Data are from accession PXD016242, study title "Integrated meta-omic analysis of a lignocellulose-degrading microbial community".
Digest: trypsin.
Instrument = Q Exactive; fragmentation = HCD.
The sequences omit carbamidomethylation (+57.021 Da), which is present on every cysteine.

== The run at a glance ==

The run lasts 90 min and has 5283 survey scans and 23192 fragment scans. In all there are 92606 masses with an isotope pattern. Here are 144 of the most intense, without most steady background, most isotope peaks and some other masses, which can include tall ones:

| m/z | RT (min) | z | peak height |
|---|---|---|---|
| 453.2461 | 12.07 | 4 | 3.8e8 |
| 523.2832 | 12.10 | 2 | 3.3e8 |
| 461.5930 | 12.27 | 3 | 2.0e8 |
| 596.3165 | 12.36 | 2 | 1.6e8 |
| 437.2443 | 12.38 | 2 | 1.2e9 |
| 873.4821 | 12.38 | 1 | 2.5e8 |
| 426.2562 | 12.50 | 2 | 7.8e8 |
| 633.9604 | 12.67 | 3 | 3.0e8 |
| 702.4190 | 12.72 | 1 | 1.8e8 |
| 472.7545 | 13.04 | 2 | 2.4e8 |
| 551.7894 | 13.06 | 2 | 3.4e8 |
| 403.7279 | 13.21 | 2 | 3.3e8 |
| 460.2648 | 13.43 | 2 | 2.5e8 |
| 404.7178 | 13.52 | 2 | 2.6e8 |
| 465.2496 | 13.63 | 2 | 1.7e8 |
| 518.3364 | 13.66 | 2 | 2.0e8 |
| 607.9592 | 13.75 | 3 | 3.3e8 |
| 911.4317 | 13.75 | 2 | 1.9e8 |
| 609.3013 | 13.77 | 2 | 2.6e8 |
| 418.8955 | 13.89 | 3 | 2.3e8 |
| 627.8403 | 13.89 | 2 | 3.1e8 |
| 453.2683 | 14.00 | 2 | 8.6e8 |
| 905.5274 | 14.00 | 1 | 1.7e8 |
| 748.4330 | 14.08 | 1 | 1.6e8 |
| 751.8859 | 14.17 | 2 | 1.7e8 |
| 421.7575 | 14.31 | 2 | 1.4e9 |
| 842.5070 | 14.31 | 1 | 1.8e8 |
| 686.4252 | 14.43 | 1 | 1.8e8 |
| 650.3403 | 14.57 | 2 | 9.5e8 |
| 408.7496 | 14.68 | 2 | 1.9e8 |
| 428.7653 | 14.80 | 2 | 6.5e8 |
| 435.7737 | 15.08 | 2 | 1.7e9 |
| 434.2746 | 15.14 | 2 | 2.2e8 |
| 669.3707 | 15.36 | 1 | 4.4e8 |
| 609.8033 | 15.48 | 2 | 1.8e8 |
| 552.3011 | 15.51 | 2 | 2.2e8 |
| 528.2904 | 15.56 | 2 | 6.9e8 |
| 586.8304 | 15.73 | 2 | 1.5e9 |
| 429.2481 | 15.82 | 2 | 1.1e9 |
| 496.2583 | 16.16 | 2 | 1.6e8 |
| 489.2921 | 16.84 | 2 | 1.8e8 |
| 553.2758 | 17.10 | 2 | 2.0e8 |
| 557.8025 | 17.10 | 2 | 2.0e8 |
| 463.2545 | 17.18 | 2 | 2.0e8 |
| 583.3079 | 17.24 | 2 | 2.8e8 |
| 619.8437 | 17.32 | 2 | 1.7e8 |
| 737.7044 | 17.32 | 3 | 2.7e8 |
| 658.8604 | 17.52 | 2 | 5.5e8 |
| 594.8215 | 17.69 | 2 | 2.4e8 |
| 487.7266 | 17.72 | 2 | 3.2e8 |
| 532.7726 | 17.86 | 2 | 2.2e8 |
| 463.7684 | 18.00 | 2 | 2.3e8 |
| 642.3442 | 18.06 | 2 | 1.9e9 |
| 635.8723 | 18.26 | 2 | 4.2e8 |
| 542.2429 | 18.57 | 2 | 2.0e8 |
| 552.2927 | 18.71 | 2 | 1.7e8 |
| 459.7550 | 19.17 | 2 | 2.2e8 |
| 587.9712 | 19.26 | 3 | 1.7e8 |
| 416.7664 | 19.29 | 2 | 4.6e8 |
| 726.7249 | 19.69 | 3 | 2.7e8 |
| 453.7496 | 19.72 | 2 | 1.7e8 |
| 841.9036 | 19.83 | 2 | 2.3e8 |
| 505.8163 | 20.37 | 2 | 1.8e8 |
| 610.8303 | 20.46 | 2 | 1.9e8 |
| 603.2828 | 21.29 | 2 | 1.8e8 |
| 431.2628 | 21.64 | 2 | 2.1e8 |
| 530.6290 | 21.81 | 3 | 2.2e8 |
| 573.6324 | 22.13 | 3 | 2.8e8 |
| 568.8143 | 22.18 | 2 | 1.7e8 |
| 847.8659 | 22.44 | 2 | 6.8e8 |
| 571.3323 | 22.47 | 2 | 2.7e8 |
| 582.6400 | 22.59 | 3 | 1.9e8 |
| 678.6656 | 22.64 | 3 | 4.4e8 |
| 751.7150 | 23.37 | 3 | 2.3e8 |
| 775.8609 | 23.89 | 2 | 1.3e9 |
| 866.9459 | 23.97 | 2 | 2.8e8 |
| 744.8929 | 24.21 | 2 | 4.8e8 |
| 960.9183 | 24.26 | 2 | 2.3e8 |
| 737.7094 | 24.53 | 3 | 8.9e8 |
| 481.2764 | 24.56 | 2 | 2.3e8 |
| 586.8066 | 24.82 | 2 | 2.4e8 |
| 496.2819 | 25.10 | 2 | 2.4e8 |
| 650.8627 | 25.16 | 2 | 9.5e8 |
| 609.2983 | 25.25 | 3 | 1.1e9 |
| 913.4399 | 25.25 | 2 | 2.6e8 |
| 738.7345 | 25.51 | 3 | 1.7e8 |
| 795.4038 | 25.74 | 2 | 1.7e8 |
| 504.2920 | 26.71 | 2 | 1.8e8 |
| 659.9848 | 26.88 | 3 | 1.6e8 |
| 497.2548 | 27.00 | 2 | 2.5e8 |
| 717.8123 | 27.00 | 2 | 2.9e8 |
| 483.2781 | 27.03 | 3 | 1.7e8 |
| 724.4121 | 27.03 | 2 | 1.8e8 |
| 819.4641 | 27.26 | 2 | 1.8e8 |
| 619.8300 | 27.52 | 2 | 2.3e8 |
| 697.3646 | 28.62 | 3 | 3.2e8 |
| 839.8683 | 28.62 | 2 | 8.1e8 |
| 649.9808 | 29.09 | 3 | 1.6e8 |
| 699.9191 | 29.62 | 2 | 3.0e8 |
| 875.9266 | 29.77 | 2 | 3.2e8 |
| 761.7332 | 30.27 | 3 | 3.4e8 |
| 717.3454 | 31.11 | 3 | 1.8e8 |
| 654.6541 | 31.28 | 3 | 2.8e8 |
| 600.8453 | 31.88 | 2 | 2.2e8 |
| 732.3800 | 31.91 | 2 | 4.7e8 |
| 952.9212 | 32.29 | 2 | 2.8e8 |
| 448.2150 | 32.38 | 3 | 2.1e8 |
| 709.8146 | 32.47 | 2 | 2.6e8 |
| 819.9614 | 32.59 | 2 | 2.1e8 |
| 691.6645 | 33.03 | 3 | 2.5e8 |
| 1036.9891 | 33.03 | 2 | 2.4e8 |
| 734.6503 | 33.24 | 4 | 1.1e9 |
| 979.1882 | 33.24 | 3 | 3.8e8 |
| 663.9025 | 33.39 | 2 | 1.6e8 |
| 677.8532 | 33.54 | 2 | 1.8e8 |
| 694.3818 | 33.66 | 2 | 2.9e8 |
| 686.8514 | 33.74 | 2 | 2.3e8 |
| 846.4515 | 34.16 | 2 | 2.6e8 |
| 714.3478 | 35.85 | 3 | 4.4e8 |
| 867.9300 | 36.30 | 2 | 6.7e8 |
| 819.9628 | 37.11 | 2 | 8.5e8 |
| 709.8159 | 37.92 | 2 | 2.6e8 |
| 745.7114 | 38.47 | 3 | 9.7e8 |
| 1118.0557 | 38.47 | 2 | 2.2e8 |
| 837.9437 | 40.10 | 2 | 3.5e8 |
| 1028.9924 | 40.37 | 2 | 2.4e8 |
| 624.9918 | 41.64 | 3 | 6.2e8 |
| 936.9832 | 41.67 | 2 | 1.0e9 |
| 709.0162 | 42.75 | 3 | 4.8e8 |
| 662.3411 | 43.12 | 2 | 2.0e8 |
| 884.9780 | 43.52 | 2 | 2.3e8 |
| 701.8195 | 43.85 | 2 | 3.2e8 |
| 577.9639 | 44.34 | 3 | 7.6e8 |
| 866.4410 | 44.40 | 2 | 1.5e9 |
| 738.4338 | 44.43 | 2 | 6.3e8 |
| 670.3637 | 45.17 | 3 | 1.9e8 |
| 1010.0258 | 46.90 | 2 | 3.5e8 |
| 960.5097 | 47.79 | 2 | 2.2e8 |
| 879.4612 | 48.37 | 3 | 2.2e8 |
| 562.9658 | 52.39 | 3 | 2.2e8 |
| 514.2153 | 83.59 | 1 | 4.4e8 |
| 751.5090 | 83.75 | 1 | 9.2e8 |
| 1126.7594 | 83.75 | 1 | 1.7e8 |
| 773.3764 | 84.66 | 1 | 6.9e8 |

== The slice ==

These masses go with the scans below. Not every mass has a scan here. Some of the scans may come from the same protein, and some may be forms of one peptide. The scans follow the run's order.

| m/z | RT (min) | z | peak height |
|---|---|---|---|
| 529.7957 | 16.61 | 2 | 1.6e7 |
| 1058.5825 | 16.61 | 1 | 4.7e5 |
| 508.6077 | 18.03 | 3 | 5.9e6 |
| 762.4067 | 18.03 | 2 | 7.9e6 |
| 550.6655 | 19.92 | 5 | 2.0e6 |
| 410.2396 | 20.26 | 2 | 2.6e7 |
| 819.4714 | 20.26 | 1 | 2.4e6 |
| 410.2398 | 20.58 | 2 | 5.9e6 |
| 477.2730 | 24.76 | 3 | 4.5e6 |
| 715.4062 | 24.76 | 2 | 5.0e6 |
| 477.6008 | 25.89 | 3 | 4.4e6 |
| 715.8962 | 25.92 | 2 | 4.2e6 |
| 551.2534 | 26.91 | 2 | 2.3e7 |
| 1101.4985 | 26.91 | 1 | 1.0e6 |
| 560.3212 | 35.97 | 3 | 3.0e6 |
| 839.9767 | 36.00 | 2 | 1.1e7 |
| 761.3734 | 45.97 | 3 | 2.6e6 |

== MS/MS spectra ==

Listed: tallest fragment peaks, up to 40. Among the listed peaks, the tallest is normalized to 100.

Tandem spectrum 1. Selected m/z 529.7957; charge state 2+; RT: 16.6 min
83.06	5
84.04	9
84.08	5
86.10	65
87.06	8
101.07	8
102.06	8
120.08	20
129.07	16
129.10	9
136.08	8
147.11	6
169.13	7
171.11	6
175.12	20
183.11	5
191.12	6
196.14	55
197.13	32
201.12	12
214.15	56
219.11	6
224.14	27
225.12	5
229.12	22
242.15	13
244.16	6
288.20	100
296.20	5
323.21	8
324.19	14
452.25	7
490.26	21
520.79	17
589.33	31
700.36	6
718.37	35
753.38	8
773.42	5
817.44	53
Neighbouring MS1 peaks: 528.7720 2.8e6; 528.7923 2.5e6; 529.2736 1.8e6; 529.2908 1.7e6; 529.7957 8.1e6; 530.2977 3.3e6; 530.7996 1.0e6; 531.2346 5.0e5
Fragment matches: 175.12: y1 +R | 288.20: y2 +L | 490.26: y4 +SD | 589.33: y5 +V | 718.37: y6 +E | 817.44: y7 +V | 242.15: b2 +QI | 700.36: y6-H2O | 224.14: b2-H2O | 225.12: b2-NH3 | 323.21: b3-H2O | 324.19: b3-NH3 | 452.25: b4-H2O | 753.38: b7-H2O | 101.07: a1 | 214.15: a2 | 520.79: precursor-H2O++ | 201.12: int. VE-CO | 229.12: int. VE | 84.04: E-H2O immonium | 86.10: L/I immonium | 102.06: E immonium
Peptide call: QIVEVSDLR
ID confidence: secure

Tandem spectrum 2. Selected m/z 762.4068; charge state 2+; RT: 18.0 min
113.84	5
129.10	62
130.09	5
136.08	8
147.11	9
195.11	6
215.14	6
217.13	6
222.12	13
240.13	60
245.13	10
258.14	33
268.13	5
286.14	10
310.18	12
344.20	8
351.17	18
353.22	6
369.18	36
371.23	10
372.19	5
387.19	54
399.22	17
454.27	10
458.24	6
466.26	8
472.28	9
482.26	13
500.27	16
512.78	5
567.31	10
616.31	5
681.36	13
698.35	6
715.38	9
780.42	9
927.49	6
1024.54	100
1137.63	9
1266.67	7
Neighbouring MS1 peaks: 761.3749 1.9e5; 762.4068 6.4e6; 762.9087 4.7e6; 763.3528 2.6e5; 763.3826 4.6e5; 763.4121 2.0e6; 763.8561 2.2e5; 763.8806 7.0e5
Fragment matches: 147.11: y1 +K | 310.18: y2 +Y | 466.26: y4 +GV | 567.31: y5 +T | 681.36: y6 +N | 780.42: y7 +V | 927.49: y8 +F | 1024.54: y9 +P | 512.78: y9++ | 1137.63: y10 +I | 1266.67: y11 +E | 258.14: b2 +EK | 387.19: b3 +E | 500.27: b4 +I | 129.10: y1-H2O | 130.09: y1-NH3 | 240.13: b2-H2O | 369.18: b3-H2O | 482.26: b4-H2O | 472.28: a4 | 217.13: int. PF-CO | 245.13: int. PF | 344.20: int. PFV | 353.22: int. KEI-H2O | 371.23: int. KEI | 372.19: int. VNTG | 458.24: int. PFVN | 616.31: int. PFVNTG | 136.08: Y immonium
Peptide call: EKEIPFVNTGVYK
ID confidence: secure

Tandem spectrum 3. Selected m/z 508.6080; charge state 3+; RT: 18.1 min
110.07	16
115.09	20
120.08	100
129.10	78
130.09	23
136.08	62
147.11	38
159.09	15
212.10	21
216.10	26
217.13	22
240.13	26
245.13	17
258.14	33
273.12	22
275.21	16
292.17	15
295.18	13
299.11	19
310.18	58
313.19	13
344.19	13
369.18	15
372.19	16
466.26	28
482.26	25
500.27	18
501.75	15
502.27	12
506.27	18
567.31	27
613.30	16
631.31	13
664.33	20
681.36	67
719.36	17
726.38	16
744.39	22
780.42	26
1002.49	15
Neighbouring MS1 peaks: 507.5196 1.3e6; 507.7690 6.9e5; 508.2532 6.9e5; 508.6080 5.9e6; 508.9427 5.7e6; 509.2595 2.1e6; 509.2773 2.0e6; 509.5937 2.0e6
The same neutral mass as scan 2, in a different charge state and at about the same time. Recurring here: scan 2's b2, b4, y1, y2, y4, y5, y6 and y7.
Fragment matches: 147.11: y1 +K | 310.18: y2 +Y | 466.26: y4 +GV | 567.31: y5 +T | 681.36: y6 +N | 780.42: y7 +V | 258.14: b2 +EK | 500.27: b4 +EI | 744.39: b6 +PF | 129.10: y1-H2O | 130.09: y1-NH3 | 292.17: y2-H2O | 664.33: y6-NH3 | 240.13: b2-H2O | 369.18: b3-H2O | 482.26: b4-H2O | 726.38: b6-H2O | 216.10: int. NT | 217.13: int. PF-CO | 245.13: int. PF | 273.12: int. NTG | 344.19: int. PFV | 372.19: int. VNTG | 120.08: F immonium | 136.08: Y immonium
Peptide call: EKEIPFVNTGVYK
ID confidence: secure

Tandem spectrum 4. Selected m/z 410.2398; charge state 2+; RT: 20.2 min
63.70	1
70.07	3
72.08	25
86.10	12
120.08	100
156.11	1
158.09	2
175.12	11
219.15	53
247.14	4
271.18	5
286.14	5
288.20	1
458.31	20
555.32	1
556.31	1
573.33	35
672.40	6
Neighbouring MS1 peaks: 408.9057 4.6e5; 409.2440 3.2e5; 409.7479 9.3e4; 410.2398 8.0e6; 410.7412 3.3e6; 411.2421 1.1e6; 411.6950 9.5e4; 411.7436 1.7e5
Fragment matches: 175.12: y1 +R | 288.20: y2 +L | 458.31: y4 +GL | 573.33: y5 +D | 672.40: y6 +V | 247.14: b2 +FV | 158.09: y1-NH3 | 271.18: y2-NH3 | 555.32: y5-H2O | 556.31: y5-NH3 | 219.15: a2 | 286.14: int. DGL | 72.08: V immonium | 86.10: L/I immonium | 120.08: F immonium
Peptide call: FVDGLLR
ID confidence: secure

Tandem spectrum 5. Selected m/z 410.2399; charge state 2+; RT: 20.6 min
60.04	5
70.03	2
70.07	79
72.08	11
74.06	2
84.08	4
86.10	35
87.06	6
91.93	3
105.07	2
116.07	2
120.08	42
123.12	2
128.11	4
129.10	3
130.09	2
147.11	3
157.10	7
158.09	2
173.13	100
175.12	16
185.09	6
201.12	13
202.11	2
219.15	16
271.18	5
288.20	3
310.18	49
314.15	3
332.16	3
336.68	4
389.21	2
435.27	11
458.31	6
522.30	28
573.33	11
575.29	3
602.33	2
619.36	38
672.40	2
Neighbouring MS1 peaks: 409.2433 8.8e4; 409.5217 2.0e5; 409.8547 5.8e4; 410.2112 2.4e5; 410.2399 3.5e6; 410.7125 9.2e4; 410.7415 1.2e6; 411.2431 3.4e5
The same precursor as scan 4 and at about the same time. Shared peaks include scan 4's y1, y2, y4, y5 and y6.
Fragment matches: 175.12: y1 +R | 288.20: y2 +L | 458.31: y4 +GL | 573.33: y5 +D | 672.40: y6 +V | 158.09: y1-NH3 | 271.18: y2-NH3 | 219.15: a2 | 72.08: V immonium | 86.10: L/I immonium | 120.08: F immonium
Peptide call: FVDGLLR
ID confidence: secure

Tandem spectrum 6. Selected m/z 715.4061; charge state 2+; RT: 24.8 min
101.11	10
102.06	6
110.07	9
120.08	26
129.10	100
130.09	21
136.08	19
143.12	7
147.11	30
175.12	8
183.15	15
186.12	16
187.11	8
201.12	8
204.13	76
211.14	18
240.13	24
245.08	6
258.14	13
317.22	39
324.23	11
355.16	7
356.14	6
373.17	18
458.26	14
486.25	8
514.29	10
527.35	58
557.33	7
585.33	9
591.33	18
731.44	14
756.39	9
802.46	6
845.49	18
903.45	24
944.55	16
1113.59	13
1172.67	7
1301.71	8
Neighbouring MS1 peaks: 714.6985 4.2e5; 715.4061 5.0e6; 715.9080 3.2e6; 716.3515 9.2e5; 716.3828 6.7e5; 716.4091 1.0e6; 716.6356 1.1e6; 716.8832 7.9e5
Fragment matches: 147.11: y1 +K | 204.13: y2 +G | 317.22: y3 +L | 527.35: y5 +PL | 731.44: y7 +GF | 845.49: y8 +N | 944.55: y9 +V | 1172.67: y11 +DI | 1301.71: y12 +E | 258.14: b2 +KE | 373.17: b3 +D | 486.25: b4 +I | 585.33: b5 +V | 756.39: b7 +NG | 903.45: b8 +F | 1113.59: b10 +PL | 129.10: y1-H2O | 130.09: y1-NH3 | 186.12: y2-H2O | 187.11: y2-NH3 | 240.13: b2-H2O | 355.16: b3-H2O | 356.14: b3-NH3 | 101.11: a1 | 458.26: a4 | 557.33: a5 | 183.15: int. PL-CO | 211.14: int. PL | 245.08: int. ED | 324.23: int. PLL | 102.06: E immonium | 120.08: F immonium
Peptide call: KEDIVNGFPLLGK
ID confidence: secure

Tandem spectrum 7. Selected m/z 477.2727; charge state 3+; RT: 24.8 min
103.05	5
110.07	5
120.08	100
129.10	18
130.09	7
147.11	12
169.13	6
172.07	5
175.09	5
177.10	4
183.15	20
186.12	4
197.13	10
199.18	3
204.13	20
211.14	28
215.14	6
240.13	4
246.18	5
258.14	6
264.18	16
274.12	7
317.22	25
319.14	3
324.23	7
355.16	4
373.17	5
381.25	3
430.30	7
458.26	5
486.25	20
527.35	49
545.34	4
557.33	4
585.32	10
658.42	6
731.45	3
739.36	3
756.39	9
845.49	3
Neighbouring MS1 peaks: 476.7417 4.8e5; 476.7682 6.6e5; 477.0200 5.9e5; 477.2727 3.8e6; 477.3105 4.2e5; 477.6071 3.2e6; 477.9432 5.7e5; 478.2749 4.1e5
The same neutral mass as scan 6, in a different charge state and at about the same time. Shared peaks include that scan's b5, b7, y1, y2, y3, y5, y7 and y8.
Fragment matches: 147.11: y1 +K | 204.13: y2 +G | 317.22: y3 +L | 430.30: y4 +L | 527.35: y5 +P | 264.18: y5++ | 731.45: y7 +GF | 845.49: y8 +N | 258.14: b2 +KE | 373.17: b3 +D | 486.25: b4 +I | 585.32: b5 +V | 756.39: b7 +NG | 129.10: y1-H2O | 130.09: y1-NH3 | 186.12: y2-H2O | 240.13: b2-H2O | 355.16: b3-H2O | 739.36: b7-NH3 | 458.26: a4 | 557.33: a5 | 172.07: int. NG | 183.15: int. PL-CO | 211.14: int. PL | 319.14: int. NGF | 324.23: int. PLL | 381.25: int. PLLG | 120.08: F immonium
Peptide call: KEDIVNGFPLLGK
ID confidence: secure

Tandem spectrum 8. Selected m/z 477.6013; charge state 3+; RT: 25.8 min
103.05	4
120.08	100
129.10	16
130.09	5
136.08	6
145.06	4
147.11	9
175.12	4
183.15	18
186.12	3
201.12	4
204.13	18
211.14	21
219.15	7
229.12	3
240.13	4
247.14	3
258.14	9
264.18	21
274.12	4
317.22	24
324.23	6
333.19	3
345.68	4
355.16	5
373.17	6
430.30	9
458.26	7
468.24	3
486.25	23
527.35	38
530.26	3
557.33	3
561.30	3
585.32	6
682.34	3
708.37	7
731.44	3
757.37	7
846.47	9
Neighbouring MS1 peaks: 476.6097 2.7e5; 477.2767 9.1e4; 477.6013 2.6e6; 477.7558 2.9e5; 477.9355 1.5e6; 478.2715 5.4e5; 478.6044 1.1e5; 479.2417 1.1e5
Compared with scan 6, this peptide measures about 0.98 Da heavier. Shared peaks include that scan's b3, b4, b5, y1, y2, y3, y5 and y7. Moved by the same mass: scan 6's b7 to 757.37, y8 to 846.47.
Fragment matches: 147.11: y1 +K | 204.13: y2 +G | 317.22: y3 +L | 430.30: y4 +L | 527.35: y5 +P | 264.18: y5++ | 731.44: y7 +GF | 846.47: y8 +N(deam) | 258.14: b2 +KE | 373.17: b3 +D | 486.25: b4 +I | 585.32: b5 +V | 757.37: b7 +N(deam)G | 129.10: y1-H2O | 130.09: y1-NH3 | 186.12: y2-H2O | 240.13: b2-H2O | 355.16: b3-H2O | 468.24: b4-H2O | 682.34: b6-H2O | 458.26: a4 | 557.33: a5 | 183.15: int. PL-CO | 201.12: int. DI-CO | 211.14: int. PL | 229.12: int. DI | 324.23: int. PLL | 120.08: F immonium
Peptide call: KEDIVN(deam)GFPLLGK
ID confidence: secure

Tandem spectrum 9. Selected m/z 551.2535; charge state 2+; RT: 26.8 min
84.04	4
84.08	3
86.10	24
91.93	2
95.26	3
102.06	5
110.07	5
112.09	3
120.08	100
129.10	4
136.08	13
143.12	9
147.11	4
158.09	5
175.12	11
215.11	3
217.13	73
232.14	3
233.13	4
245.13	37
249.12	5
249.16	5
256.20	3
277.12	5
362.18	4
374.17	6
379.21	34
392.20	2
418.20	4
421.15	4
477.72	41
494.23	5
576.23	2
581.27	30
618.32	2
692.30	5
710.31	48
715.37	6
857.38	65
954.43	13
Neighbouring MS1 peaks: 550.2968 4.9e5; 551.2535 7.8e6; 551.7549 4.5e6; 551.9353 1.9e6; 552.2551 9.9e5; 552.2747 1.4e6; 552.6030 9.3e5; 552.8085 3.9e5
Fragment matches: 175.12: y1 +R | 232.14: y2 +G | 379.21: y3 +F | 494.23: y4 +D | 581.27: y5 +S | 710.31: y6 +E | 857.38: y7 +F | 954.43: y8 +P | 477.72: y8++ | 245.13: b2 +FP | 392.20: b3 +F | 158.09: y1-NH3 | 215.11: y2-NH3 | 362.18: y3-NH3 | 692.30: y6-H2O | 217.13: a2 | 249.12: int. FE-CO | 277.12: int. FE | 374.17: int. PFE | 576.23: int. PFESD | 84.04: E-H2O immonium | 102.06: E immonium | 112.09: R-NH3 immonium | 120.08: F immonium
Peptide call: FPFESDFGR
ID confidence: secure

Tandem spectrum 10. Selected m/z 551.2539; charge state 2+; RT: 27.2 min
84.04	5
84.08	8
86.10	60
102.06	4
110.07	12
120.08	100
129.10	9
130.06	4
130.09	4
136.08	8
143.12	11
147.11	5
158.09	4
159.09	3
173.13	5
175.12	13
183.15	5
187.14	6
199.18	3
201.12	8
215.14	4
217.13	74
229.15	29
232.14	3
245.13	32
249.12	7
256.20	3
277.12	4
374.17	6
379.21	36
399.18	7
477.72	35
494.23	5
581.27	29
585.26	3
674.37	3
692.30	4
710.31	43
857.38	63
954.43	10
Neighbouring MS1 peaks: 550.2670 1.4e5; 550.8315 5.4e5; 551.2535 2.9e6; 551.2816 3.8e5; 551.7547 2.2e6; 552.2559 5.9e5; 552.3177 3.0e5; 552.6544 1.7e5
Same precursor as scan 9 and at about the same time. Shared peaks include scan 9's y2, y3, y4, y5, y6, y7, y8 and y8++.
Fragment matches: 175.12: y1 +R | 232.14: y2 +G | 379.21: y3 +F | 494.23: y4 +D | 581.27: y5 +S | 710.31: y6 +E | 857.38: y7 +F | 954.43: y8 +P | 477.72: y8++ | 245.13: b2 +FP | 158.09: y1-NH3 | 692.30: y6-H2O | 217.13: a2 | 249.12: int. FE-CO | 277.12: int. FE | 374.17: int. PFE | 84.04: E-H2O immonium | 102.06: E immonium | 120.08: F immonium
Peptide call: FPFESDFGR
ID confidence: secure

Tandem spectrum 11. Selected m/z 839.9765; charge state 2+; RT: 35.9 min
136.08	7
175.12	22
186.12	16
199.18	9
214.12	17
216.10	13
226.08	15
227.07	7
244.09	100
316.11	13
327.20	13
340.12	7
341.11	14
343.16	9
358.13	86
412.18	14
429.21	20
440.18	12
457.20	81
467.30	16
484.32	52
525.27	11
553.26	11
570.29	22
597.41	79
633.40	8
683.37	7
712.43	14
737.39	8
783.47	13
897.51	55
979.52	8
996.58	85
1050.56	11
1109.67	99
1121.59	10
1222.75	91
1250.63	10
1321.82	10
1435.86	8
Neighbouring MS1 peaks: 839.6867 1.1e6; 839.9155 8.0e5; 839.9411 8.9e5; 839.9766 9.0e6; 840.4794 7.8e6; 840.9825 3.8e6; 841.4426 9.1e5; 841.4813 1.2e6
Fragment matches: 175.12: y1 +R | 484.32: y4 +PLV | 597.41: y5 +I | 712.43: y6 +D | 783.47: y7 +A | 897.51: y8 +N | 996.58: y9 +V | 1109.67: y10 +I | 1222.75: y11 +I | 1321.82: y12 +V | 1435.86: y13 +N | 244.09: b2 +NE | 358.13: b3 +N | 457.20: b4 +V | 570.29: b5 +I | 683.37: b6 +I | 467.30: y4-NH3 | 226.08: b2-H2O | 227.07: b2-NH3 | 340.12: b3-H2O | 341.11: b3-NH3 | 440.18: b4-NH3 | 553.26: b5-NH3 | 216.10: a2 | 429.21: a4 | 186.12: int. NV-CO | 214.12: int. NV | 327.20: int. NVI | 343.16: int. ENV
Peptide call: NENVIIVNADIPLVR
ID confidence: secure
Probably co-isolated: AEDIEAAELSFSLAGR, 2+, precursor 839.92. Ions: 316.11: b3 | 737.39: y7 | 979.52: y9 | 1050.56: y10 | 1121.59: y11 | 1250.63: y12

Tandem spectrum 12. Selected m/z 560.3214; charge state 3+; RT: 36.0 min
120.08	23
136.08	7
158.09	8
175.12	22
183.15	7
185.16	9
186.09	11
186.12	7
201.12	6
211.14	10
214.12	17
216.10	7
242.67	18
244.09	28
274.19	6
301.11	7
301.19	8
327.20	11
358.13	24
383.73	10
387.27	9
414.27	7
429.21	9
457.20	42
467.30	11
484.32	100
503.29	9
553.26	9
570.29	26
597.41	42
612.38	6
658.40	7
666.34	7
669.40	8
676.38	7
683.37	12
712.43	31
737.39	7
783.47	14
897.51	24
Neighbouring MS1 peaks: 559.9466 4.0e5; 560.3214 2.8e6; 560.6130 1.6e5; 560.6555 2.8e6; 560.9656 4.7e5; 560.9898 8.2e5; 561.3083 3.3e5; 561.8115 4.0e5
The same neutral mass as scan 11, in a different charge state and at about the same time. Recurring here: that scan's b5, b6, y1, y4, y5, y6, y7 and y8.
Fragment matches: 175.12: y1 +R | 274.19: y2 +V | 387.27: y3 +L | 484.32: y4 +P | 242.67: y4++ | 597.41: y5 +I | 712.43: y6 +D | 783.47: y7 +A | 897.51: y8 +N | 244.09: b2 +NE | 358.13: b3 +N | 457.20: b4 +V | 570.29: b5 +I | 683.37: b6 +I | 158.09: y1-NH3 | 467.30: y4-NH3 | 553.26: b5-NH3 | 666.34: b6-NH3 | 216.10: a2 | 429.21: a4 | 183.15: int. IP-CO | 186.09: int. NA | 186.12: int. NV-CO | 211.14: int. IP | 214.12: int. NV | 301.11: int. NAD | 327.20: int. NVI
Peptide call: NENVIIVNADIPLVR
ID confidence: secure

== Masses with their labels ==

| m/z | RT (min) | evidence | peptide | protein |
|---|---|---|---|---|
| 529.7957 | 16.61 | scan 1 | QIVEVSDLR | glmU |
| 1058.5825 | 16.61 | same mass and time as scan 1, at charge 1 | QIVEVSDLR | glmU |
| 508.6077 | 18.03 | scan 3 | EKEIPFVNTGVYK | glmU |
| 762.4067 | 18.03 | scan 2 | EKEIPFVNTGVYK | glmU |
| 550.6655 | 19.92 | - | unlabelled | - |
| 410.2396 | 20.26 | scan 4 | FVDGLLR | glmU |
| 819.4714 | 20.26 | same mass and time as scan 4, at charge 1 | FVDGLLR | glmU |
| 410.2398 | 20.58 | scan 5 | FVDGLLR | glmU |
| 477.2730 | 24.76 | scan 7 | KEDIVNGFPLLGK | glmU |
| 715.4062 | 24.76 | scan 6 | KEDIVNGFPLLGK | glmU |
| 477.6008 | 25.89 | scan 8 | KEDIVN(deam)GFPLLGK | glmU |
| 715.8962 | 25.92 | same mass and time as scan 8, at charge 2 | KEDIVN(deam)GFPLLGK | glmU |
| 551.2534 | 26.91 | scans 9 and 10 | FPFESDFGR | glmU |
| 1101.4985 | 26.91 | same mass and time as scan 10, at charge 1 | FPFESDFGR | glmU |
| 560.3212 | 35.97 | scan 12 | NENVIIVNADIPLVR | glmU |
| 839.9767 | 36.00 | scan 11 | NENVIIVNADIPLVR | glmU |
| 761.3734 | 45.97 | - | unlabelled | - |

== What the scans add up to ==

- Scans 1, 2, 3, 4, 5, 6, 7, 8, 9, 10, 11 and 12: 6 peptides of Bifunctional protein GlmU (glmU, B5Y8K8, Coprothermobacter proteolyticus). These scans cover residues 88-102, 123-131, 134-149, 153-165 and 168-180 of its 449 residues.